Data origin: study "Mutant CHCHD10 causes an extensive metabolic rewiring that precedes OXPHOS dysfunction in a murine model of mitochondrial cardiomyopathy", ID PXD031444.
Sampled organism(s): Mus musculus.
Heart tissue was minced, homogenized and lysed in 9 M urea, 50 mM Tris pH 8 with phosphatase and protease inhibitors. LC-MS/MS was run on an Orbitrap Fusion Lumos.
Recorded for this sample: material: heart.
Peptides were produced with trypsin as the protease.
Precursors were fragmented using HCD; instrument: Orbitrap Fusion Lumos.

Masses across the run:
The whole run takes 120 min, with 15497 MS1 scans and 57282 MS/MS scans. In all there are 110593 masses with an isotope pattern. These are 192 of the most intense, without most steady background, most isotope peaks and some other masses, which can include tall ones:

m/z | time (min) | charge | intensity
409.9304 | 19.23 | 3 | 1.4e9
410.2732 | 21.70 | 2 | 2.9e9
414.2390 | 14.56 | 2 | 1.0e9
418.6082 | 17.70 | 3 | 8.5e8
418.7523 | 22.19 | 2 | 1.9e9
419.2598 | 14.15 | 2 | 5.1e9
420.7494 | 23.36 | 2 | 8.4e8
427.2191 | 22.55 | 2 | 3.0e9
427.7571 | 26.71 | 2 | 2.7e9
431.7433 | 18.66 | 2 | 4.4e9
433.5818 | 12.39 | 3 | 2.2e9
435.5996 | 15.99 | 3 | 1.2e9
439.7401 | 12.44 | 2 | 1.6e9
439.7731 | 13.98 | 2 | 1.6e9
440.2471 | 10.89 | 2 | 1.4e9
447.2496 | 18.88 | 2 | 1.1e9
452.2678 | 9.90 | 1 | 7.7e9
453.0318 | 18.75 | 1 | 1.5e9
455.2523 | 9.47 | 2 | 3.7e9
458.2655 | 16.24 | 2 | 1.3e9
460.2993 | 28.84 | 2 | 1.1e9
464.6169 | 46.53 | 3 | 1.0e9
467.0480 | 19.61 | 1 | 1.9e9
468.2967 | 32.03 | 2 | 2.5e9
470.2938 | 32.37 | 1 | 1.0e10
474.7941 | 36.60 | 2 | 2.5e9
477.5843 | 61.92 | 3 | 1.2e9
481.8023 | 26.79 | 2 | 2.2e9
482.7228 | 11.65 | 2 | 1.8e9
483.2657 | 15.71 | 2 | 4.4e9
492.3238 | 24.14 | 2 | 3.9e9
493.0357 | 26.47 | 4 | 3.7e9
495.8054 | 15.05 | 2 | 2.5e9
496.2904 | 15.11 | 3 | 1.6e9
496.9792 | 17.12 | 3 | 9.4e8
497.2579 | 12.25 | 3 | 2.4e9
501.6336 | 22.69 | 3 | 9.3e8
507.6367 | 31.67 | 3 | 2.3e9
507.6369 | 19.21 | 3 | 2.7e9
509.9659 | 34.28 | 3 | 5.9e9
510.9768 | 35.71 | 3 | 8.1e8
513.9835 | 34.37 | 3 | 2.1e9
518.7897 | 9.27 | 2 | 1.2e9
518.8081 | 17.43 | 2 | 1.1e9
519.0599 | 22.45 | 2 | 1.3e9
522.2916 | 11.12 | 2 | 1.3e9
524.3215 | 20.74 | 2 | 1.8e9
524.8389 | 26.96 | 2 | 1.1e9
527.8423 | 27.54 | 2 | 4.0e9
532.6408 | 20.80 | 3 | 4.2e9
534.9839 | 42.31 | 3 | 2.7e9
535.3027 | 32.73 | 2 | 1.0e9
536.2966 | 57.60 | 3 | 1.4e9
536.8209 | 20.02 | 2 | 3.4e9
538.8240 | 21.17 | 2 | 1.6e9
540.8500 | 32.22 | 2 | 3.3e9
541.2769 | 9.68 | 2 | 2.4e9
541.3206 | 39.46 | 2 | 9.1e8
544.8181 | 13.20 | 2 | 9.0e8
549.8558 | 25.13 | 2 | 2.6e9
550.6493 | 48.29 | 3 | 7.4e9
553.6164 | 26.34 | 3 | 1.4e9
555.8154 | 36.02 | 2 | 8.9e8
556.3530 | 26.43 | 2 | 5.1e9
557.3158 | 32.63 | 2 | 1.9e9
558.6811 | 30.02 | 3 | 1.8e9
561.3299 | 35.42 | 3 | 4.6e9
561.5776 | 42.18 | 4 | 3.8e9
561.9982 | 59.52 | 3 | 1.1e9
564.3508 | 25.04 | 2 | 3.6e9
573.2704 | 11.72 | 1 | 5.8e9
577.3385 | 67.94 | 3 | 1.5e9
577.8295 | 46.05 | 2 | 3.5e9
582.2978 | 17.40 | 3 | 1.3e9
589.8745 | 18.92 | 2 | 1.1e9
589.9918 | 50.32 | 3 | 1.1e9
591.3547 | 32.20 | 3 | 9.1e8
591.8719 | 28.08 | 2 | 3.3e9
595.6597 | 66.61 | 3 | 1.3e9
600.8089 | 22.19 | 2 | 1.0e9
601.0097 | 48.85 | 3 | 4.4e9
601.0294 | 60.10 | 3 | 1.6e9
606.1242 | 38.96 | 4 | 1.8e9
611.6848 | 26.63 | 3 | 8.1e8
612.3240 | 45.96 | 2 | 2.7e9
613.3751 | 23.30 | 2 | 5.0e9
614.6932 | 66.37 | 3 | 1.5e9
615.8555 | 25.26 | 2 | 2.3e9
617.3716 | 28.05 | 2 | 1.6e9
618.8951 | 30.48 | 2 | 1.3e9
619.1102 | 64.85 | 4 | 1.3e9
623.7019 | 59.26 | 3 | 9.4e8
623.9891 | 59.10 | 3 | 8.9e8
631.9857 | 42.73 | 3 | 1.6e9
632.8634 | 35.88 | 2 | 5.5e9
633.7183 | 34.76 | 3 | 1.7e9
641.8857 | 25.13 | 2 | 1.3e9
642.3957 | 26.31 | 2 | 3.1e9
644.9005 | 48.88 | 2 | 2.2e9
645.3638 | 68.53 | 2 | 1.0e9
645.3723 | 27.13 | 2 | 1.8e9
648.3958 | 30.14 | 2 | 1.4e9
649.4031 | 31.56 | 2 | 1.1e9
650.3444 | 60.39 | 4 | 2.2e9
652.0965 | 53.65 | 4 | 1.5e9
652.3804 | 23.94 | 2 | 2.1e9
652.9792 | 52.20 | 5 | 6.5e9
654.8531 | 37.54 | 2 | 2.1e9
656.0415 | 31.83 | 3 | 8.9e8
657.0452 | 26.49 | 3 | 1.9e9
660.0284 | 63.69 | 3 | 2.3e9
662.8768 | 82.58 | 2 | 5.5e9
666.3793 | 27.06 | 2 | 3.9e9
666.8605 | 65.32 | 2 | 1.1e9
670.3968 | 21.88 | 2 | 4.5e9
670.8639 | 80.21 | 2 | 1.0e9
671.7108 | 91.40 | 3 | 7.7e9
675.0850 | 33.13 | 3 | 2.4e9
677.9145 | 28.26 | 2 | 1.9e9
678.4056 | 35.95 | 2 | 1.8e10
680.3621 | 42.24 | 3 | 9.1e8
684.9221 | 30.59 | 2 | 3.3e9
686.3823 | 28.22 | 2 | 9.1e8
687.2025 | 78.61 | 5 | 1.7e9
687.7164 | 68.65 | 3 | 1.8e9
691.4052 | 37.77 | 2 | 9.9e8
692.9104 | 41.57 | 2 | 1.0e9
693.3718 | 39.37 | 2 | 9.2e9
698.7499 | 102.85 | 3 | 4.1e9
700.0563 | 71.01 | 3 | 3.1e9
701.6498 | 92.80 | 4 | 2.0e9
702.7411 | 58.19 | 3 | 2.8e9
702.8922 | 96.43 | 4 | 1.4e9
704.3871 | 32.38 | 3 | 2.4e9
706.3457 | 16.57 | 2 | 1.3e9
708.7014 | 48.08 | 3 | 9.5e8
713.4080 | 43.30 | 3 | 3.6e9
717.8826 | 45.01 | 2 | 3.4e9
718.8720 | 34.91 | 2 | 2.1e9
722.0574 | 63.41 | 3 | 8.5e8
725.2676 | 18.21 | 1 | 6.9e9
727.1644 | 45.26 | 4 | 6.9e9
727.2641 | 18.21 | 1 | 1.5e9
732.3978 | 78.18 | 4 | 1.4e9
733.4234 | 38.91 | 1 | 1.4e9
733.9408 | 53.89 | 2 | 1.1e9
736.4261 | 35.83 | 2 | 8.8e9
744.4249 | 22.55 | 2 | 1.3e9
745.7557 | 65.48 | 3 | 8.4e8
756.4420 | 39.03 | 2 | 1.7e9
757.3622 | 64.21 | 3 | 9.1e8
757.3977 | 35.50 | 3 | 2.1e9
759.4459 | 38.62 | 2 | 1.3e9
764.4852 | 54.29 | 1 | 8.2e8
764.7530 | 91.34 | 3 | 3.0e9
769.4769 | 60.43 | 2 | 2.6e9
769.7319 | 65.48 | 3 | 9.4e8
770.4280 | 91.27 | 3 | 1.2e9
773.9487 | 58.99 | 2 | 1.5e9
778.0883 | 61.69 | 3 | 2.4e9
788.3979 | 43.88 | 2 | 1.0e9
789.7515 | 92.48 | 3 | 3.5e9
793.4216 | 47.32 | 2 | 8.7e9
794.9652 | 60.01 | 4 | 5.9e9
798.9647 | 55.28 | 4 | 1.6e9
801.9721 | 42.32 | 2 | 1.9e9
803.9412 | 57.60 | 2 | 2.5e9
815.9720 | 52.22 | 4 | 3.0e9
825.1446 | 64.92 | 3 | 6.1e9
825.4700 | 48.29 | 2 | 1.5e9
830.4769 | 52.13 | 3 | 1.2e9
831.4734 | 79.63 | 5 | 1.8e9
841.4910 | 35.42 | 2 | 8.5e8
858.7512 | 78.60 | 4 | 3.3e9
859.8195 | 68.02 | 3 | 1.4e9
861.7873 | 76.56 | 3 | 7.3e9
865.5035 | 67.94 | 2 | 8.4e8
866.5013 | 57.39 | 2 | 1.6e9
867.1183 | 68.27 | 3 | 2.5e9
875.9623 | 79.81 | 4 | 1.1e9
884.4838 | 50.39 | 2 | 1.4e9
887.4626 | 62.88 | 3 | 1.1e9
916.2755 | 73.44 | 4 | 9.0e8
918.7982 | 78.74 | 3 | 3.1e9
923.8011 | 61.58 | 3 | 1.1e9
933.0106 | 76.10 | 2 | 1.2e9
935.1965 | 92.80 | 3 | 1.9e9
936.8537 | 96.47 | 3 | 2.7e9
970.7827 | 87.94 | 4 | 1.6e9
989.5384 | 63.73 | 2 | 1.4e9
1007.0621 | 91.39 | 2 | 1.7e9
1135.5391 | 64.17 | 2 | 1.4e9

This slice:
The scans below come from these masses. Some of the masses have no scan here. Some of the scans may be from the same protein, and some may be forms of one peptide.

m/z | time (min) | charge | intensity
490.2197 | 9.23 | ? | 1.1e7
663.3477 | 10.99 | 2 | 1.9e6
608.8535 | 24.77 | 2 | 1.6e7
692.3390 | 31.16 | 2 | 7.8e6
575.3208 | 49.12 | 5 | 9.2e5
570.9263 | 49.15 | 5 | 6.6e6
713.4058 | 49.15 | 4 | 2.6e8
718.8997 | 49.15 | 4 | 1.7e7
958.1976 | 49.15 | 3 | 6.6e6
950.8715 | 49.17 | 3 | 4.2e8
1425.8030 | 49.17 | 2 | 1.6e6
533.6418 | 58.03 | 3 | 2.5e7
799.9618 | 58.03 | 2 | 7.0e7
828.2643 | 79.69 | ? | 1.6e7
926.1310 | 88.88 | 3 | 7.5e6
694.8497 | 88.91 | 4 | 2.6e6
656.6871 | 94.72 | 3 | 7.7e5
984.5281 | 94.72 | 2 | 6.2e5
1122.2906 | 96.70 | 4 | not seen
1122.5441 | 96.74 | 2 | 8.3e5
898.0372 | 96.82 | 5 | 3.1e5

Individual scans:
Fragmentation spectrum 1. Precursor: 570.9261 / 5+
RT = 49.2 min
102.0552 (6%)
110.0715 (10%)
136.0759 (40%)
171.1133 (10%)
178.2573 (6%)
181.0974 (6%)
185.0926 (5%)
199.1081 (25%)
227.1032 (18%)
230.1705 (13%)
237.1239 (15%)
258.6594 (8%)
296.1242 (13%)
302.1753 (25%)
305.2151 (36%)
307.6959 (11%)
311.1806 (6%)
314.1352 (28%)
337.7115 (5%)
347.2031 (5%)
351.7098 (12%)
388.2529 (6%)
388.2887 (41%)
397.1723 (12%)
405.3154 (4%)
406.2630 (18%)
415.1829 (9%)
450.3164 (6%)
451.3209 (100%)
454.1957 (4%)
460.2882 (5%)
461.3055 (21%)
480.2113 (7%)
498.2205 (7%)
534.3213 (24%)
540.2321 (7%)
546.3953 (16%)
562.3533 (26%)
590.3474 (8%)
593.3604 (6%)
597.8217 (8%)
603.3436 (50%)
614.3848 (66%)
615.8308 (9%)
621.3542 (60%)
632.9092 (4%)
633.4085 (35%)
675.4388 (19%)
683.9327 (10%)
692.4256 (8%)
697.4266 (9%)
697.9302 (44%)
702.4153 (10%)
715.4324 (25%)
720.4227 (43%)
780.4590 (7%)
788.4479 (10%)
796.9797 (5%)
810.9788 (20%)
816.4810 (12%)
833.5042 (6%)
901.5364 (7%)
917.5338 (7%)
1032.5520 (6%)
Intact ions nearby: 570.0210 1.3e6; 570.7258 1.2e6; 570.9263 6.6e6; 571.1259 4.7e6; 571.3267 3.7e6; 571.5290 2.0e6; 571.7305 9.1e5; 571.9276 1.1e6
Top hit: [+304.2071]-TQSVLK[+304.2071]EPEPTDTTTYK[+304.2071] (high, 99%)
Protein: NADH dehydrogenase [ubiquinone] flavoprotein 3, mitochondrial (Ndufv3, Q8BK30)
Annotated peaks: Imm-E (102.0552) | Imm-Y (136.0759) | internal PT-CO (171.1133) | internal PT-H2O (181.0974) | internal PT (199.1081) | internal EP (227.1032) | internal PTD-H2O (296.1242) | tag ion (305.2151) | y2++ (307.6959) | internal PTD (314.1352) | b1 (406.2630) | internal PTDT (415.1829) | y1 (451.3209) | b2 (534.3213) | internal PEPTD (540.2321) | internal LK[+304.2071] (546.3953) | internal K[+304.2071]E (562.3533) | a3 (593.3604) | b3-H2O (603.3436) | y2 (614.3848) | y8++ (615.8308) | b3 (621.3542) | b6++ (633.4085) | internal LK[+304.2071]E (675.4388) | a4 (692.4256) | y3-H2O (697.4266) | b7++ (697.9302) | b4-H2O (702.4153) | y3 (715.4324) | b4 (720.4227) | internal K[+304.2071]EPE (788.4479) | b9++ (810.9788) | y4 (816.4810) | b5 (833.5042) | y5 (917.5338) | y6 (1032.5520)

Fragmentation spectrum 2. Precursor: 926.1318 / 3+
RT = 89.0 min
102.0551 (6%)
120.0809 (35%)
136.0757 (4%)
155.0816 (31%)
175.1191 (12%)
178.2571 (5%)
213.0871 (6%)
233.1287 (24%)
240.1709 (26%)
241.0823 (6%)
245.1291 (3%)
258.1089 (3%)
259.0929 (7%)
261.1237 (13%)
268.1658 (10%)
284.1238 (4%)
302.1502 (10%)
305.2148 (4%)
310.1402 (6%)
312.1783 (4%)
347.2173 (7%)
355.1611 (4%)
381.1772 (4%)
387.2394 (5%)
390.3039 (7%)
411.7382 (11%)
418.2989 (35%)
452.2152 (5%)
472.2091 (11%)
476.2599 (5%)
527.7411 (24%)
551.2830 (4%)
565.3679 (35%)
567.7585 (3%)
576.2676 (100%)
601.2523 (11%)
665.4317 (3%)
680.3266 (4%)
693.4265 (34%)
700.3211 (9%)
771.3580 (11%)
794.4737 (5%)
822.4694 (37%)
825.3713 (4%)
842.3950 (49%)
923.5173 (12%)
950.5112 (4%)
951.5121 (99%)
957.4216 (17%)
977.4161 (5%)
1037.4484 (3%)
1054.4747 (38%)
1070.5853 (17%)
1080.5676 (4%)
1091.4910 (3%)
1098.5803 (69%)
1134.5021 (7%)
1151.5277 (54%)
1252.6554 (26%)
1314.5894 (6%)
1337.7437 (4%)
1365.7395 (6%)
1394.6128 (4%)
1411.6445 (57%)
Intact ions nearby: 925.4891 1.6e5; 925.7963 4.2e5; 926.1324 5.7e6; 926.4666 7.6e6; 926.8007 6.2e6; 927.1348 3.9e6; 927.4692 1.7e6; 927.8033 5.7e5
Top hit: [+304.2071]-LFQEEFPGIPYPPDAAVEC[+57.0215]HR (high, 99%)
Protein: Hemopexin (Hpx, Q91X72)
Annotated peaks: Imm-E (102.0551) | Imm-F (120.0809) | Imm-Y (136.0757) | internal PG (155.0816) | y1 (175.1191) | internal PD (213.0871) | internal PY-CO (233.1287) | internal EE-H2O (241.0823) | internal FP (245.1291) | internal QE (258.1089) | internal EE (259.0929) | internal PY (261.1237) | internal PGI (268.1658) | internal PDA (284.1238) | internal FPG (302.1502) | tag ion (305.2148) | internal PPD (310.1402) | y2 (312.1783) | internal PDAA (355.1611) | internal PPDA (381.1772) | a1 (390.3039) | b1 (418.2989) | internal PPDAA (452.2152) | y3 (472.2091) | y9++ (527.7411) | internal PPDAAV (551.2830) | b2 (565.3679) | y10-NH3++ (567.7585) | y10++ (576.2676) | y4 (601.2523) | a3 (665.4317) | b3 (693.4265) | y5 (700.3211) | y6 (771.3580) | a4 (794.4737) | b4 (822.4694) | y7-NH3 (825.3713) | y7 (842.3950) | a5 (923.5173) | b5 (951.5121) | y8 (957.4216) | y9-NH3 (1037.4484) | y9 (1054.4747) | a6 (1070.5853) | b6-H2O (1080.5676) | b6 (1098.5803) | y10-NH3 (1134.5021) | y10 (1151.5277) | b8 (1252.6554) | y11 (1314.5894) | a9 (1337.7437) | b9 (1365.7395) | y12-NH3 (1394.6128) | y12 (1411.6445)

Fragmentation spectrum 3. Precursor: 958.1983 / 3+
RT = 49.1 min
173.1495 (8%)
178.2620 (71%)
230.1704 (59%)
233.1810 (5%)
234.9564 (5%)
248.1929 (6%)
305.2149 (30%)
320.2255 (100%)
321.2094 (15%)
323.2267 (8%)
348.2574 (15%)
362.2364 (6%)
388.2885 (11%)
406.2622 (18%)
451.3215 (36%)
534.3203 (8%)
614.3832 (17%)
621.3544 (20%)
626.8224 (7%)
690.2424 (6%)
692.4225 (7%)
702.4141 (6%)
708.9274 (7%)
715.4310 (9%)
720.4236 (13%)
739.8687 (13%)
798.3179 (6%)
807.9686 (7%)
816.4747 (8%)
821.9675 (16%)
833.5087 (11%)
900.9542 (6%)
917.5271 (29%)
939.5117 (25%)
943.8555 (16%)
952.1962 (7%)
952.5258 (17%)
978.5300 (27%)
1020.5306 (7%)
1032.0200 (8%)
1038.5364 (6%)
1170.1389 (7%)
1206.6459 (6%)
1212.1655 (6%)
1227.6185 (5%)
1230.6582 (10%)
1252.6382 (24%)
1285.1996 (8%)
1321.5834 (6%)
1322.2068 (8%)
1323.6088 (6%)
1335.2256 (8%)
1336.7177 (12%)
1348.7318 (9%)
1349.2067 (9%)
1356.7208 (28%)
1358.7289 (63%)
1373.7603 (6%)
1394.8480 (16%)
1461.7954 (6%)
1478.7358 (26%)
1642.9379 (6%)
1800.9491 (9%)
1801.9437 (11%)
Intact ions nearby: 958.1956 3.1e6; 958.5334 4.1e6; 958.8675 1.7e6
Relative to scan 1, this peptide measures about 21.98 Da heavier. The peaks in common include that scan's b3, b4, b5, y1, y2, y3, y4 and y5. Moved by the same mass, divided by the ion's charge: that scan's b9++ to 821.9675.
Top hit: [+304.2071]-TQSVLK[+304.2071]EPEPTDTTTYK[+304.2071] plus a sodium ion in place of a proton (+21.982 Da), site not determined (fairly high, 90%)
Protein: NADH dehydrogenase [ubiquinone] flavoprotein 3, mitochondrial (Ndufv3, Q8BK30)
Annotated peaks: tag ion (305.2149) | b1 (406.2622) | y1 (451.3215) | b2 (534.3203) | y2 (614.3832) | b3 (621.3544) | a4 (692.4225) | b4-H2O (702.4141) | y3 (715.4310) | b4 (720.4236) | y10++ (739.8687) | y4 (816.4747) | b9++ (821.9675) | b5 (833.5087) | y5 (917.5271) | prec-H2O+++ (952.1962) | prec-NH3+++ (952.5258) | b12++ (978.5300) | y12++ (1020.5306) | y15++ (1170.1389) | y8 (1230.6582) | b7 (1394.8480) | y10 (1478.7358) | b9 (1642.9379)

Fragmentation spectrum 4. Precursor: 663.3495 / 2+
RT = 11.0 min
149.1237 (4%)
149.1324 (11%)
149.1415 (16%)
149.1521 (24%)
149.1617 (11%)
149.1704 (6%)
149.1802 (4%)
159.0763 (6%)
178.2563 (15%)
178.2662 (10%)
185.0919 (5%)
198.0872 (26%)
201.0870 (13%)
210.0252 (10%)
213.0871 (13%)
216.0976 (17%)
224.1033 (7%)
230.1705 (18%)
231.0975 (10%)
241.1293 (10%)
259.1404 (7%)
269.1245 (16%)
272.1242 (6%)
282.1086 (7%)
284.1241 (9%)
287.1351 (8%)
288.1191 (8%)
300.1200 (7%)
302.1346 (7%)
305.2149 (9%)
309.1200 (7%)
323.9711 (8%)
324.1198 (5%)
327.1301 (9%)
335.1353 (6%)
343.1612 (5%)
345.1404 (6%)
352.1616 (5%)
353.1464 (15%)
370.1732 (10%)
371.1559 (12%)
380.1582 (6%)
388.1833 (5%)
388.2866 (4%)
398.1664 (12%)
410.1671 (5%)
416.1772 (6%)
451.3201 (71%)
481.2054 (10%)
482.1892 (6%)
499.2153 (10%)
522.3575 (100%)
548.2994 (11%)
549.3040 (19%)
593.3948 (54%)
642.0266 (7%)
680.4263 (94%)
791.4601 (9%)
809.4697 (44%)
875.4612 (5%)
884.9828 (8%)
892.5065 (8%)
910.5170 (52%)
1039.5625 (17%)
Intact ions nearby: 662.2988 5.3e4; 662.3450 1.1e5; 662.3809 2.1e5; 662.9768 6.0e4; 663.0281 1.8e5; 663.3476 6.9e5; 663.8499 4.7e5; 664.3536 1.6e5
Top hit: AGSAETESAAK[+304.2071] (high, 99%)
Protein: Neuromodulin (Gap43, P06837)
Annotated peaks: internal SA (159.0763) | b3-H2O (198.0872) | internal AE (201.0870) | internal ET-H2O (213.0871) | b3 (216.0976) | internal ET (231.0975) | a4 (259.1404) | b4-H2O (269.1245) | internal AET-H2O (284.1241) | b4 (287.1351) | internal SAE (288.1191) | internal AET (302.1346) | tag ion (305.2149) | internal GSAE (345.1404) | a5 (388.1833) | b5-H2O (398.1664) | b5 (416.1772) | y1 (451.3201) | b6-H2O (499.2153) | y2 (522.3575) | y3 (593.3948) | y4 (680.4263) | y5-H2O (791.4601) | y5 (809.4697) | y6-H2O (892.5065) | y6 (910.5170) | y7 (1039.5625)

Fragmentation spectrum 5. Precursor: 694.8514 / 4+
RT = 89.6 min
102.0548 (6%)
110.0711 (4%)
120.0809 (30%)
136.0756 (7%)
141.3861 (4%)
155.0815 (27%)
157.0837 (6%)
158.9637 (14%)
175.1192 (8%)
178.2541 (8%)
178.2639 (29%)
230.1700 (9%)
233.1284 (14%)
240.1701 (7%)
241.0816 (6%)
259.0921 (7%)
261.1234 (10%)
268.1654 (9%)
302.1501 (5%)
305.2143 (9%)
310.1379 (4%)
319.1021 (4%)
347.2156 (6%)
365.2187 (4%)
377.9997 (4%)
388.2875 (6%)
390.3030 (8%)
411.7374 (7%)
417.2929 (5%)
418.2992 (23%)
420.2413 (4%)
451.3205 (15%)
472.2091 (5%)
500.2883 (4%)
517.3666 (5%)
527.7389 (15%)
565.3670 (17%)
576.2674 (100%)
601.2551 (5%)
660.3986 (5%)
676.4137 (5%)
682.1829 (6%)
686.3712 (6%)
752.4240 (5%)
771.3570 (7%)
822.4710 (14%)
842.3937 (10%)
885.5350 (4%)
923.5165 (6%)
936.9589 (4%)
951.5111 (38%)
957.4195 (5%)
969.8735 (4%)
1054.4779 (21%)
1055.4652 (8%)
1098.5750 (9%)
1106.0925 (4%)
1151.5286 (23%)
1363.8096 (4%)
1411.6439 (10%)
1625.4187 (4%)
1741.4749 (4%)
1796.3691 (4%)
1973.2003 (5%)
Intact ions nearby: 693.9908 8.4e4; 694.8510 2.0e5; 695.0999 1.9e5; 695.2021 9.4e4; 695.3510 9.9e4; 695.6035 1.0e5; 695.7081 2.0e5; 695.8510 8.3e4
The same neutral mass as scan 2, in a different charge state. Shared peaks include that scan's y6, y7, y8, y9, y9++, y10, y10++ and y12.
Top hit: [+304.2071]-LFQEEFPGIPYPPDAAVEC[+57.0215]HR (high, 99%)
Protein: Hemopexin (Hpx, Q91X72)
Annotated peaks: Imm-E (102.0548) | Imm-H (110.0711) | Imm-F (120.0809) | Imm-Y (136.0756) | internal PG (155.0815) | y1 (175.1192) | internal PY-CO (233.1284) | internal EE-H2O (241.0816) | internal EE (259.0921) | internal PY (261.1234) | internal PGI (268.1654) | internal FPG (302.1501) | tag ion (305.2143) | internal PPD (310.1379) | internal PGIP (365.2187) | a1 (390.3030) | b1 (418.2992) | y3 (472.2091) | y9++ (527.7389) | b2 (565.3670) | y10++ (576.2674) | y4 (601.2551) | y6 (771.3570) | b4 (822.4710) | y7 (842.3937) | a5 (923.5165) | b5 (951.5111) | y8 (957.4195) | y9 (1054.4779) | b6 (1098.5750) | y10 (1151.5286) | y12 (1411.6439)

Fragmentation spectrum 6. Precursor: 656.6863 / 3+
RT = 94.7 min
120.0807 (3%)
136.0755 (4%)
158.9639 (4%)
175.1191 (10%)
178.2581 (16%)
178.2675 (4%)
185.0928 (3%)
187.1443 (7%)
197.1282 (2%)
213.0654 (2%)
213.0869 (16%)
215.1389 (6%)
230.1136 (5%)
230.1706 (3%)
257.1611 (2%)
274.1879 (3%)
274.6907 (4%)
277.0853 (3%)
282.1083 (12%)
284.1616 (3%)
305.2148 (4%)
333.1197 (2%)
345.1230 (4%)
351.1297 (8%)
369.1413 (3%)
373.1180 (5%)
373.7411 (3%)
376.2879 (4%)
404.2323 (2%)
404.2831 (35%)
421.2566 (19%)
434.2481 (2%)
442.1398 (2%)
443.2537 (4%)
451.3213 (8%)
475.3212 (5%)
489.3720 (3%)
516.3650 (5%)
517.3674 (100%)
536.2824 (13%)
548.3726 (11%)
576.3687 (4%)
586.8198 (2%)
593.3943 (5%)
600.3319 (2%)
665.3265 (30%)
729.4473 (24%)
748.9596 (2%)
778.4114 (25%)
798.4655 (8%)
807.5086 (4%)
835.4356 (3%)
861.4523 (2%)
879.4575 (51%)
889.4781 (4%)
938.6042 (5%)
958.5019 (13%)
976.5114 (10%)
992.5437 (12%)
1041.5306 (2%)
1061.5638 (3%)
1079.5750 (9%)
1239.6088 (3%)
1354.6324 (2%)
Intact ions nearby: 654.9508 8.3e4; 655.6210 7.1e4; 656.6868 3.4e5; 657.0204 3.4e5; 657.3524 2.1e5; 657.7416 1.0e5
Top hit: [+304.2071]-VIPDC[+57.0215]SLTLEDFVR (high, 99%)
Protein: PHD finger protein 24 (Phf24, Q80TL4)
Annotated peaks: Imm-F (120.0807) | y1 (175.1191) | internal PD-CO (185.0928) | internal LT-CO (187.1443) | internal LT-H2O (197.1282) | internal PD (213.0869) | internal LT (215.1389) | y2-NH3 (257.1611) | y2 (274.1879) | tag ion (305.2148) | internal PDC[+57.0215] (373.1180) | a1 (376.2879) | y3-NH3 (404.2323) | b1 (404.2831) | y3 (421.2566) | a2 (489.3720) | b2 (517.3674) | y4 (536.2824) | y5 (665.3265) | b4 (729.4473) | y6 (778.4114) | y7-H2O (861.4523) | y7 (879.4575) | b5 (889.4781) | b6-H2O (958.5019) | b6 (976.5114) | y8 (992.5437) | y9-H2O (1061.5638) | y9 (1079.5750) | y10 (1239.6088) | y11 (1354.6324)

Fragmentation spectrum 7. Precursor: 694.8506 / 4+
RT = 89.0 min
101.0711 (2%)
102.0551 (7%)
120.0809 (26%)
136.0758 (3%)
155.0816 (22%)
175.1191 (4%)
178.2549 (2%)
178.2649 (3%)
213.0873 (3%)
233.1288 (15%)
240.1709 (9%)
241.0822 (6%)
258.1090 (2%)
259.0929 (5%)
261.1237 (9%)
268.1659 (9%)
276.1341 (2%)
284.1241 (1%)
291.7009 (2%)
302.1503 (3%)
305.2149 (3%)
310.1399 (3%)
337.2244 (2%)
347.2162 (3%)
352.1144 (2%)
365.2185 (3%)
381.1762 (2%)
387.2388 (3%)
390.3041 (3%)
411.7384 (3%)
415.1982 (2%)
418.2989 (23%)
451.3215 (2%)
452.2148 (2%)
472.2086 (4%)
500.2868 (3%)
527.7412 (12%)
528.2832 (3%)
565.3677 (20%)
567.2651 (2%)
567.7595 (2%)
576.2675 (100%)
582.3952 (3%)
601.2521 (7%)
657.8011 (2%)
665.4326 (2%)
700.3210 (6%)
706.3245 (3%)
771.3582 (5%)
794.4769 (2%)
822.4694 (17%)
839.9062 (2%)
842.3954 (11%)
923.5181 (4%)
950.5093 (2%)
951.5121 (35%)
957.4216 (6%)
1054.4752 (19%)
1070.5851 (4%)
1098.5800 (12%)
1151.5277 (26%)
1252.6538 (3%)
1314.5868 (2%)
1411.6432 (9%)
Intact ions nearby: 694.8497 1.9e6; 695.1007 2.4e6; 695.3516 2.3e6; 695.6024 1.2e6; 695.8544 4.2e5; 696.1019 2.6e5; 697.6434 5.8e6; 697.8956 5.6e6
The same neutral mass as scan 2, at another charge and at about the same time. Shared peaks include that scan's y7, y8, y9, y9++, y10, y10++, y11 and y12.
Top hit: [+304.2071]-LFQEEFPGIPYPPDAAVEC[+57.0215]HR (high, 99%)
Protein: Hemopexin (Hpx, Q91X72)
Annotated peaks: Imm-Q (101.0711) | Imm-E (102.0551) | Imm-F (120.0809) | Imm-Y (136.0758) | internal PG (155.0816) | y1 (175.1191) | internal PD (213.0873) | internal PY-CO (233.1288) | internal EE-H2O (241.0822) | internal QE (258.1090) | internal EE (259.0929) | internal PY (261.1237) | internal PGI (268.1659) | internal FQ (276.1341) | internal PDA (284.1241) | internal FPG (302.1503) | tag ion (305.2149) | internal PPD (310.1399) | internal PGIP (365.2185) | internal PPDA (381.1762) | a1 (390.3041) | b1 (418.2989) | internal PPDAA (452.2148) | y3 (472.2086) | y9++ (527.7412) | internal PGIPY (528.2832) | b2 (565.3677) | y10-H2O++ (567.2651) | y10-NH3++ (567.7595) | y10++ (576.2675) | y4 (601.2521) | y11++ (657.8011) | a3 (665.4326) | y5 (700.3210) | y12++ (706.3245) | y6 (771.3582) | a4 (794.4769) | b4 (822.4694) | y15++ (839.9062) | y7 (842.3954) | a5 (923.5181) | b5 (951.5121) | y8 (957.4216) | y9 (1054.4752) | a6 (1070.5851) | b6 (1098.5800) | y10 (1151.5277) | b8 (1252.6538) | y11 (1314.5868) | y12 (1411.6432)

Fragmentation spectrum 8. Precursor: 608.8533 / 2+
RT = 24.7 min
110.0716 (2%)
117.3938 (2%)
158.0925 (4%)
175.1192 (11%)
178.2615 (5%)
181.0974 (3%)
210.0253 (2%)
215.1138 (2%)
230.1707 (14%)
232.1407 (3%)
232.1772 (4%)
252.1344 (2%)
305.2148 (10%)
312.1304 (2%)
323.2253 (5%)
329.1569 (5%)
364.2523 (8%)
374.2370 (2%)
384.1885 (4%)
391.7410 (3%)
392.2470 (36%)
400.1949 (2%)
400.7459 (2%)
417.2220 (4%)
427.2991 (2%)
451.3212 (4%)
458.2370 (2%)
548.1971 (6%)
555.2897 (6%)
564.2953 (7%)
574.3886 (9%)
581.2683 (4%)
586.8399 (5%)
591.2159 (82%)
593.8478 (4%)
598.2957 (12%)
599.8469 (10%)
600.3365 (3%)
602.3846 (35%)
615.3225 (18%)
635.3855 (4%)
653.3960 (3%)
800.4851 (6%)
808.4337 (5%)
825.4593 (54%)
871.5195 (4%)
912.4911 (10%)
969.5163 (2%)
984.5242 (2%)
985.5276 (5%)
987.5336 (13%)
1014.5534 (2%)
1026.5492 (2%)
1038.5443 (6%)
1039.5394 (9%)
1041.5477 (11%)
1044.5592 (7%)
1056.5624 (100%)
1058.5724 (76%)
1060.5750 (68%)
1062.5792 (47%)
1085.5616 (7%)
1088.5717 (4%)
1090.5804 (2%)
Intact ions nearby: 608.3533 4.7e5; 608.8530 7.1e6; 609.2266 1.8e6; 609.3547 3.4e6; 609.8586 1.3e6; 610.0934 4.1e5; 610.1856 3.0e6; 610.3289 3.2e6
Top hit: [+304.2071]-SPLPTANGR (high, 99%)
Protein: Hemopexin (Hpx, Q91X72)
Annotated peaks: y1-NH3 (158.0925) | y1 (175.1192) | y2-NH3 (215.1138) | y2 (232.1407) | tag ion (305.2148) | y3-NH3 (329.1569) | a1 (364.2523) | internal PTAN (384.1885) | b1 (392.2470) | y4-NH3 (400.1949) | y4 (417.2220) | a3 (574.3886) | y6-NH3 (598.2957) | prec-H2O++ (599.8469) | prec-NH3++ (600.3365) | b3 (602.3846) | y6 (615.3225) | b5 (800.4851) | y8-NH3 (808.4337) | y8 (825.4593) | b6 (871.5195)

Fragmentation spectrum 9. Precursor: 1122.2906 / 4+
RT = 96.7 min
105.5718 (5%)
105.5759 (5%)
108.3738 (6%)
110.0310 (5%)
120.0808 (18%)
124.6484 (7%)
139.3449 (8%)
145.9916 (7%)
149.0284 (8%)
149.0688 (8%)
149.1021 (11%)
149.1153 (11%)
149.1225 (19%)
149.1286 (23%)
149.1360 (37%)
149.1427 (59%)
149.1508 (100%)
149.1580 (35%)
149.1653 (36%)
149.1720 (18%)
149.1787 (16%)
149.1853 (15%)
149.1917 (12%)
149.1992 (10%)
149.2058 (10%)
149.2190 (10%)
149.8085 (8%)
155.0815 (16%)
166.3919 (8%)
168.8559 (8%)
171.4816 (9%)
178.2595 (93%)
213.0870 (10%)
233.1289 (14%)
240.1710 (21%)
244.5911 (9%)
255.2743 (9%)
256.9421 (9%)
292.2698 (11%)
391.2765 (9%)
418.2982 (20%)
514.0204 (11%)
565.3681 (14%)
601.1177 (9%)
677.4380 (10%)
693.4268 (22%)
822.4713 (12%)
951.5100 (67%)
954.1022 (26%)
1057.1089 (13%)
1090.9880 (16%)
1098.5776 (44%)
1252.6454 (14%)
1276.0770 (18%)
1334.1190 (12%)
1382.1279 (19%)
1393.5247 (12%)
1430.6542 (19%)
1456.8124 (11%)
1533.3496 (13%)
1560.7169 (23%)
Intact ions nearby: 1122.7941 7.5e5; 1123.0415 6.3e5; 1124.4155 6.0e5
Top hit: [+304.2071]-LFQEEFPGIPYPPDAAVEC[+57.0215]HRGEC[+57.0215]QSEGVLFFQGNR at M+1 (fairly high, 90%)
Protein: Hemopexin (Hpx, Q91X72)
Annotated peaks: Imm-F (120.0808) | b1 (418.2982) | b2 (565.3681) | b3 (693.4268) | b4 (822.4713) | b5 (951.5100) | y25+++ (954.1022) | y18++ (1090.9880) | b6 (1098.5776) | b8 (1252.6454) | y22++ (1276.0770) | y24++ (1382.1279) | y25++ (1430.6542) | y27++ (1560.7169)

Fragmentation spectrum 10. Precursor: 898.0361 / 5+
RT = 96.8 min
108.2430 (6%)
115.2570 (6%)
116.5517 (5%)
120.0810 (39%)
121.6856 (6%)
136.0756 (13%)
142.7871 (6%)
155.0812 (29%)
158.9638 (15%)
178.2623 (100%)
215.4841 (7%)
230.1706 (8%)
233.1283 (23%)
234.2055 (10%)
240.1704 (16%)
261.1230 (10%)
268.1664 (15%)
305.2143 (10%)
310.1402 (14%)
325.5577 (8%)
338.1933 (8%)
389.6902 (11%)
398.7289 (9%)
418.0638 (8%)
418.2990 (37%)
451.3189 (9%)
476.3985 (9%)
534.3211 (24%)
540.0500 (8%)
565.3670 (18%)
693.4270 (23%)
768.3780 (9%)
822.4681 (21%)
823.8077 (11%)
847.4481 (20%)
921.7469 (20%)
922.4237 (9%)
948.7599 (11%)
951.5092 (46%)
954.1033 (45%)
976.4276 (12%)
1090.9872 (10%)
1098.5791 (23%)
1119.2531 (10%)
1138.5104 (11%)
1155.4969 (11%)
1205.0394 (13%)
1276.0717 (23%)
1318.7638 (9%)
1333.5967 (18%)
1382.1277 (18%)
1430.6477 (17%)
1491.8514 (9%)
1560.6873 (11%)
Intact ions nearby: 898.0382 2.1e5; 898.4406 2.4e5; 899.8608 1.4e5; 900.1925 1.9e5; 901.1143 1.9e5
Top hit: [+304.2071]-LFQEEFPGIPYPPDAAVEC[+57.0215]HRGEC[+57.0215]QSEGVLFFQGNR at M+1 (fairly high, 90%)
Protein: Hemopexin (Hpx, Q91X72)
Annotated peaks: Imm-F (120.0810) | Imm-Y (136.0756) | internal PG (155.0812) | internal PY-CO (233.1283) | internal PY (261.1230) | internal PGI (268.1664) | tag ion (305.2143) | internal PPD (310.1402) | b1 (418.2990) | b2 (565.3670) | b3 (693.4270) | y6 (768.3780) | b4 (822.4681) | y24+++ (921.7469) | b5 (951.5092) | y25+++ (954.1033) | y18++ (1090.9872) | b6 (1098.5791) | y20++ (1205.0394) | y22++ (1276.0717) | y23++ (1333.5967) | y24++ (1382.1277) | y25++ (1430.6477)

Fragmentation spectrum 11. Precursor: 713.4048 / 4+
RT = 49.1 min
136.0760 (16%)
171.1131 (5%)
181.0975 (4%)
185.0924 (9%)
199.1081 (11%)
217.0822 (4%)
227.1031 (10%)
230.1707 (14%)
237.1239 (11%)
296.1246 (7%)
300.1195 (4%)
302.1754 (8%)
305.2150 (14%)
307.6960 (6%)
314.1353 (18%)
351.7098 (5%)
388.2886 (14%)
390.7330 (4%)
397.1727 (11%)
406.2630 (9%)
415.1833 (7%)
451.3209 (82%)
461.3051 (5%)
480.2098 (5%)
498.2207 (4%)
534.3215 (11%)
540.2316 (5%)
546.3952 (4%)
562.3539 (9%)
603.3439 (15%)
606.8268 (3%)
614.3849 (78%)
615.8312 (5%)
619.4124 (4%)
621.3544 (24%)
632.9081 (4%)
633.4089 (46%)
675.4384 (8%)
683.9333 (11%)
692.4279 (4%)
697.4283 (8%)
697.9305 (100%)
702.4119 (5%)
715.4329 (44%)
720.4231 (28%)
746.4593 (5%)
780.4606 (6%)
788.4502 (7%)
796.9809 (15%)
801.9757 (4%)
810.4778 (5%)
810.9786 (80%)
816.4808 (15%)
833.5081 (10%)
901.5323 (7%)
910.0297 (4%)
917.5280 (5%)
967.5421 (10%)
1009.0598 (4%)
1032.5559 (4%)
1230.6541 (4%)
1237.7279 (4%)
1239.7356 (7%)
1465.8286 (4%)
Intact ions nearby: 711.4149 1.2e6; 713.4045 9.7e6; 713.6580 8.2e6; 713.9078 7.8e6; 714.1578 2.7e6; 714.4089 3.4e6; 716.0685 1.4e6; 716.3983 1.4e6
Same neutral mass as scan 1, in a different charge state and at about the same time. Shared peaks include scan 1's y1, y2, y2++, y3, y4, y5, y6 and y8++.
Top hit: [+304.2071]-TQSVLK[+304.2071]EPEPTDTTTYK[+304.2071] (high, 99%)
Protein: NADH dehydrogenase [ubiquinone] flavoprotein 3, mitochondrial (Ndufv3, Q8BK30)
Annotated peaks: Imm-Y (136.0760) | internal PT-CO (171.1131) | internal PT-H2O (181.0975) | internal PT (199.1081) | internal TD (217.0822) | internal EP (227.1031) | internal PTD-H2O (296.1246) | tag ion (305.2150) | y2++ (307.6960) | internal PTD (314.1353) | b1 (406.2630) | internal PTDT (415.1833) | y1 (451.3209) | b2 (534.3215) | internal PEPTD (540.2316) | internal LK[+304.2071] (546.3952) | internal K[+304.2071]E (562.3539) | b3-H2O (603.3439) | y8-H2O++ (606.8268) | y2 (614.3849) | y8++ (615.8312) | b3 (621.3544) | b6++ (633.4089) | internal LK[+304.2071]E (675.4384) | a4 (692.4279) | y3-H2O (697.4283) | b7++ (697.9305) | b4-H2O (702.4119) | y3 (715.4329) | b4 (720.4231) | b8++ (746.4593) | internal K[+304.2071]EPE (788.4502) | b9-H2O++ (801.9757) | b9++ (810.9786) | y4 (816.4808) | b5 (833.5081) | b11++ (910.0297) | y5 (917.5280) | b12++ (967.5421) | b13-H2O++ (1009.0598) | y6 (1032.5559) | y8 (1230.6541)

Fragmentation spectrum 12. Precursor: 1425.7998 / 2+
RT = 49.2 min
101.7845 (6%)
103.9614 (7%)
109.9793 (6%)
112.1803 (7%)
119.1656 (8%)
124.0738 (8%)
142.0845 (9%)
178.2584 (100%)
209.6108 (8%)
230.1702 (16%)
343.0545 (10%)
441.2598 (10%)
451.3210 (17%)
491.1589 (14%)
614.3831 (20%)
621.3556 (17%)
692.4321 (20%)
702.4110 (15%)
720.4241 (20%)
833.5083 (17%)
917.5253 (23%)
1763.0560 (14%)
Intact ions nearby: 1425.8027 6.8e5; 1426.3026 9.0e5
Same neutral mass as scan 11, at another charge and at about the same time. Shared peaks include that scan's b3, b4, b5, y1, y2 and y5.
Top hit: [+304.2071]-TQSVLK[+304.2071]EPEPTDTTTYK[+304.2071] (fairly high, 90%)
Protein: NADH dehydrogenase [ubiquinone] flavoprotein 3, mitochondrial (Ndufv3, Q8BK30)
Annotated peaks: y1 (451.3210) | y2 (614.3831) | b3 (621.3556) | a4 (692.4321) | b4-H2O (702.4110) | b4 (720.4241) | b5 (833.5083) | y5 (917.5253)

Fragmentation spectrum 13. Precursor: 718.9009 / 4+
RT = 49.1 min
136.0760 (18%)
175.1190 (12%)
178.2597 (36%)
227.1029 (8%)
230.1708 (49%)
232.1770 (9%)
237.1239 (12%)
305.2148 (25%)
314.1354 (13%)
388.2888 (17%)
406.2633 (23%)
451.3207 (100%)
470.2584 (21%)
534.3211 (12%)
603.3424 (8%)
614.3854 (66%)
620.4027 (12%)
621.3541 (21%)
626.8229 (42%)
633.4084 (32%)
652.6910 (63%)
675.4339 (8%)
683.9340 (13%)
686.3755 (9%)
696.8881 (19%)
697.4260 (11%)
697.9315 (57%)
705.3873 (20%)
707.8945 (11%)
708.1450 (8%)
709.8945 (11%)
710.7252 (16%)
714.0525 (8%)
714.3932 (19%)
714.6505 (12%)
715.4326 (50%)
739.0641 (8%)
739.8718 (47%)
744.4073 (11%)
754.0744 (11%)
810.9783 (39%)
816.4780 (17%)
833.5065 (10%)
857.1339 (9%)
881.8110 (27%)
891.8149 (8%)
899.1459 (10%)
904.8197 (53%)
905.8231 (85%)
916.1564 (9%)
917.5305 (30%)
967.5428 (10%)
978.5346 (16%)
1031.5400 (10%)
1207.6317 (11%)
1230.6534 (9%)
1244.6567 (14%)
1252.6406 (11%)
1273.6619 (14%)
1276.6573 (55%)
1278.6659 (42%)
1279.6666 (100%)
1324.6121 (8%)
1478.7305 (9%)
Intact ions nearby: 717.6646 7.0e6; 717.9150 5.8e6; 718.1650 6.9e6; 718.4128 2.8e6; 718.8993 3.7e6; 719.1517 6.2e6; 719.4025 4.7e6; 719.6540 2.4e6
Same neutral mass as scan 3, in a different charge state and at about the same time. A modification may sit on another residue here, which would move the fragments between the two sites. Recurring here: scan 3's b12++, y1, y2, y3, y4, y5, y10 and y10++.
Top hit: [+304.2071]-TQSVLK[+304.2071]EPEPTDTTTYK[+304.2071], carrying a sodium ion in place of a proton (+21.982 Da) at an undetermined site (fairly high, 90%)
Protein: NADH dehydrogenase [ubiquinone] flavoprotein 3, mitochondrial (Ndufv3, Q8BK30)
Annotated peaks: Imm-Y (136.0760) | internal EP (227.1029) | tag ion (305.2148) | b1 (406.2633) | y1 (451.3207) | b2 (534.3211) | b3-H2O (603.3424) | y2 (614.3854) | b3 (621.3541) | y8++ (626.8229) | b6++ (633.4084) | internal LK[+304.2071]E (675.4339) | y3-H2O (697.4260) | b7++ (697.9315) | prec-H2O++++ (714.3932) | prec-NH3++++ (714.6505) | y3 (715.4326) | y10++ (739.8718) | b9++ (810.9783) | y4 (816.4780) | b5 (833.5065) | y5 (917.5305) | b12++ (978.5346) | y8 (1252.6406) | y10 (1478.7305)

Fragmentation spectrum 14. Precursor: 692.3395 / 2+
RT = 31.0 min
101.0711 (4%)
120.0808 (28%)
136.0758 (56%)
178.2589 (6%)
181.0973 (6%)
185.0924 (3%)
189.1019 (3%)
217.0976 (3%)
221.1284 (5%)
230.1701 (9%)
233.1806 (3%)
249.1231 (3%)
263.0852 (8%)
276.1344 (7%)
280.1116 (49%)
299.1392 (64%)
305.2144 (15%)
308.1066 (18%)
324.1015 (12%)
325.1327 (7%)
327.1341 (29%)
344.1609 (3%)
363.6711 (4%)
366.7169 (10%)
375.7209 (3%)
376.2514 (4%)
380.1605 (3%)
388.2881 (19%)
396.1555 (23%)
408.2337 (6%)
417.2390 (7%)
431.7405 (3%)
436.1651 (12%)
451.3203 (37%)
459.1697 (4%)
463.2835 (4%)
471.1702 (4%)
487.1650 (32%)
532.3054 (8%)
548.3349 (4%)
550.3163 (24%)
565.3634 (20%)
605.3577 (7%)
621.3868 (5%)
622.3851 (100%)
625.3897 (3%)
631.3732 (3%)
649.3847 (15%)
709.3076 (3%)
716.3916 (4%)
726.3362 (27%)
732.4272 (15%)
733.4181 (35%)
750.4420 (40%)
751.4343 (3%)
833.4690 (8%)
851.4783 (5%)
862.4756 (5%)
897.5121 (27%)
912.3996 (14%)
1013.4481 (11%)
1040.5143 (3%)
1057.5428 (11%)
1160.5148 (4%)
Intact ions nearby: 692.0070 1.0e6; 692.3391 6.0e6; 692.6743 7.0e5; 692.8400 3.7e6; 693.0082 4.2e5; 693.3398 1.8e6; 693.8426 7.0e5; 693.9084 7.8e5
Top hit: YYC[+57.0215]FQGNK[+304.2071] (high, 99%)
Protein: Hemopexin (Hpx, Q91X72)
Annotated peaks: Imm-Q (101.0711) | Imm-F (120.0808) | Imm-Y (136.0758) | internal FQ (276.1344) | internal C[+57.0215]F-CO (280.1116) | a2 (299.1392) | tag ion (305.2144) | internal C[+57.0215]F (308.1066) | internal YC[+57.0215] (324.1015) | b2 (327.1341) | y4++ (375.7209) | internal C[+57.0215]FQ (436.1651) | y1 (451.3203) | a3 (459.1697) | internal YC[+57.0215]F (471.1702) | b3 (487.1650) | y2-NH3 (548.3349) | y2 (565.3634) | y3-NH3 (605.3577) | y3 (622.3851) | y4-NH3 (733.4181) | y4 (750.4420) | y5 (897.5121) | y6-NH3 (1040.5143) | y6 (1057.5428)

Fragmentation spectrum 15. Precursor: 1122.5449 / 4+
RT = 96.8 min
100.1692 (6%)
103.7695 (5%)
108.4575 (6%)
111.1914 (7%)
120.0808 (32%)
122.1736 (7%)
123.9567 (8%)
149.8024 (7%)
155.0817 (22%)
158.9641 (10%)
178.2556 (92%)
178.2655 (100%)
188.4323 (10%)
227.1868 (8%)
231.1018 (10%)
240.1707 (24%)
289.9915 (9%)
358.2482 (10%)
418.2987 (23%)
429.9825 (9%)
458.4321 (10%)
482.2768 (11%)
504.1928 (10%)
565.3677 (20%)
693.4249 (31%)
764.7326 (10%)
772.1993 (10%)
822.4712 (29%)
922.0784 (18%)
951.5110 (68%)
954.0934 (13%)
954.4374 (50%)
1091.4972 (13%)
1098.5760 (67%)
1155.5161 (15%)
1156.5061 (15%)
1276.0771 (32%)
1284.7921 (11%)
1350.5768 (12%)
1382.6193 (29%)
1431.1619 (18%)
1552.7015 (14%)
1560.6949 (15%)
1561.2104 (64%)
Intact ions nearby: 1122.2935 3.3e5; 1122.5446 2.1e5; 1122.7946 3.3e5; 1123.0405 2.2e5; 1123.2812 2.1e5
Top hit: [+304.2071]-LFQEEFPGIPYPPDAAVEC[+57.0215]HRGEC[+57.0215]QSEGVLFFQGNR at M+2 (fairly high, 90%)
Protein: Hemopexin (Hpx, Q91X72)
Annotated peaks: Imm-F (120.0808) | b1 (418.2987) | b2 (565.3677) | b3 (693.4249) | b4 (822.4712) | b5 (951.5110) | y25+++ (954.0934) | b6 (1098.5760) | y19++ (1155.5161) | y22++ (1276.0771) | y27++ (1560.6949)

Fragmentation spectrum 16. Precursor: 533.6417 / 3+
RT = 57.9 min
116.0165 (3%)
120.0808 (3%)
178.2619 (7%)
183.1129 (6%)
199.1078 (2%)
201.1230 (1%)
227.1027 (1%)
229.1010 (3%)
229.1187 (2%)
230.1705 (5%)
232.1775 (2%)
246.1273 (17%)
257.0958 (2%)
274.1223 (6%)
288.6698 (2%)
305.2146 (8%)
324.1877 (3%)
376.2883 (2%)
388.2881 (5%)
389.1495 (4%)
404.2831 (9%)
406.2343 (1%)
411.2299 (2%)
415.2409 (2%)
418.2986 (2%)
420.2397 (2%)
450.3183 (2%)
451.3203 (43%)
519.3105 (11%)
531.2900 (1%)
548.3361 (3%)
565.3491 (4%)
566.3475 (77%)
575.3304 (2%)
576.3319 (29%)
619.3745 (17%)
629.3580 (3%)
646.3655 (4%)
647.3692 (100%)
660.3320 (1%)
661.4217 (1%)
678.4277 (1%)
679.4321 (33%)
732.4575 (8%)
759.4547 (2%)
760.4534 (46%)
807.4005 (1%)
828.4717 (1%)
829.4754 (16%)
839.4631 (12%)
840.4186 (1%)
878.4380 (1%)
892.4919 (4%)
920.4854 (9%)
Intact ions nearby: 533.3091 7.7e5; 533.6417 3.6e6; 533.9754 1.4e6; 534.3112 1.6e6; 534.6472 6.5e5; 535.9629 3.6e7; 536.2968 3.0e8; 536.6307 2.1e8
Top hit: [+304.2071]-VDGALC[+57.0215]LDK[+304.2071] (high, 99%)
Protein: Hemopexin (Hpx, Q91X72)
Annotated peaks: internal LD-CO (201.1230) | internal LD (229.1187) | internal LC[+57.0215]-CO (246.1273) | internal LC[+57.0215] (274.1223) | tag ion (305.2146) | a1 (376.2883) | internal C[+57.0215]LD (389.1495) | b1 (404.2831) | y4-H2O++ (411.2299) | y4++ (420.2397) | y1 (451.3203) | b2 (519.3105) | a3 (548.3361) | y2 (566.3475) | b3 (576.3319) | a4 (619.3745) | b4-H2O (629.3580) | b4 (647.3692) | y3-H2O (661.4217) | y3 (679.4321) | a5 (732.4575) | b5 (760.4534) | y4 (839.4631) | a6 (892.4919) | b6 (920.4854)
Probable second peptide in the scan: [+304.2071]-INTSAFELNER/3 at m/z 533.29, with y4 (531.2900) | y5 (660.3320) | y6 (807.4005) | y7 (878.4380)

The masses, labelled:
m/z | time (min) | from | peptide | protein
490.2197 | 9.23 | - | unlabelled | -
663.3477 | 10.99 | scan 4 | AGSAETESAAK[+304.2071] | Gap43
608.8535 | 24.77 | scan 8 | [+304.2071]-SPLPTANGR | Hpx
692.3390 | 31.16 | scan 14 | YYC[+57.0215]FQGNK[+304.2071] | Hpx
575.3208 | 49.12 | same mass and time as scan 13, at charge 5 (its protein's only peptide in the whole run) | [+304.2071]-TQSVLK[+304.2071]EPEPTDTTTYK[+304.2071] with a sodium ion in place of a proton (+21.982 Da) (unlocalised) | Ndufv3 (rests on one peptide)
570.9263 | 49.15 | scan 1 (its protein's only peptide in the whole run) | [+304.2071]-TQSVLK[+304.2071]EPEPTDTTTYK[+304.2071] | Ndufv3 (rests on one peptide)
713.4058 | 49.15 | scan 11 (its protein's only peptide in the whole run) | [+304.2071]-TQSVLK[+304.2071]EPEPTDTTTYK[+304.2071] | Ndufv3 (rests on one peptide)
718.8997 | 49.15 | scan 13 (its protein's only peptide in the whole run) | [+304.2071]-TQSVLK[+304.2071]EPEPTDTTTYK[+304.2071] with a sodium ion in place of a proton (+21.982 Da); the site is not settled | Ndufv3 (rests on one peptide)
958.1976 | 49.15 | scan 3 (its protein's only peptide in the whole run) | [+304.2071]-TQSVLK[+304.2071]EPEPTDTTTYK[+304.2071] and a sodium ion in place of a proton (+21.982 Da), position not fixed by the fragments | Ndufv3 (rests on one peptide)
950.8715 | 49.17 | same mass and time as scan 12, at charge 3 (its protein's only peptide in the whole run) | [+304.2071]-TQSVLK[+304.2071]EPEPTDTTTYK[+304.2071] | Ndufv3 (rests on one peptide)
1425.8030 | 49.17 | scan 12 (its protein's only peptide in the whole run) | [+304.2071]-TQSVLK[+304.2071]EPEPTDTTTYK[+304.2071] | Ndufv3 (rests on one peptide)
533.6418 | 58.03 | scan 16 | [+304.2071]-VDGALC[+57.0215]LDK[+304.2071] | Hpx
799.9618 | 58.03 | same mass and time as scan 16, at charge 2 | [+304.2071]-VDGALC[+57.0215]LDK[+304.2071] | Hpx
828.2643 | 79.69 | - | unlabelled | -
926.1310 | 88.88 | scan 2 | [+304.2071]-LFQEEFPGIPYPPDAAVEC[+57.0215]HR | Hpx
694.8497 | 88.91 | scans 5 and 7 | [+304.2071]-LFQEEFPGIPYPPDAAVEC[+57.0215]HR | Hpx
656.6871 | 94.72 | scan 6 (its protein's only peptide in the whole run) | [+304.2071]-VIPDC[+57.0215]SLTLEDFVR | Phf24 (rests on one peptide)
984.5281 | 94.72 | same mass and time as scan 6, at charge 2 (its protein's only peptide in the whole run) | [+304.2071]-VIPDC[+57.0215]SLTLEDFVR | Phf24 (rests on one peptide)
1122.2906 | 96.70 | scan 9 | [+304.2071]-LFQEEFPGIPYPPDAAVEC[+57.0215]HRGEC[+57.0215]QSEGVLFFQGNR at M+1 | Hpx
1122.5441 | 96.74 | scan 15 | [+304.2071]-LFQEEFPGIPYPPDAAVEC[+57.0215]HRGEC[+57.0215]QSEGVLFFQGNR at M+2 | Hpx
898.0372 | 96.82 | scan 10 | [+304.2071]-LFQEEFPGIPYPPDAAVEC[+57.0215]HRGEC[+57.0215]QSEGVLFFQGNR at M+1 | Hpx

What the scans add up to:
- Scans 2, 5, 7, 8, 9, 10, 14, 15 and 16: 5 peptides of Hemopexin (Hpx, Q91X72). These scans cover residues 24-32, 130-165, 197-204 and 401-409 of its 460 residues.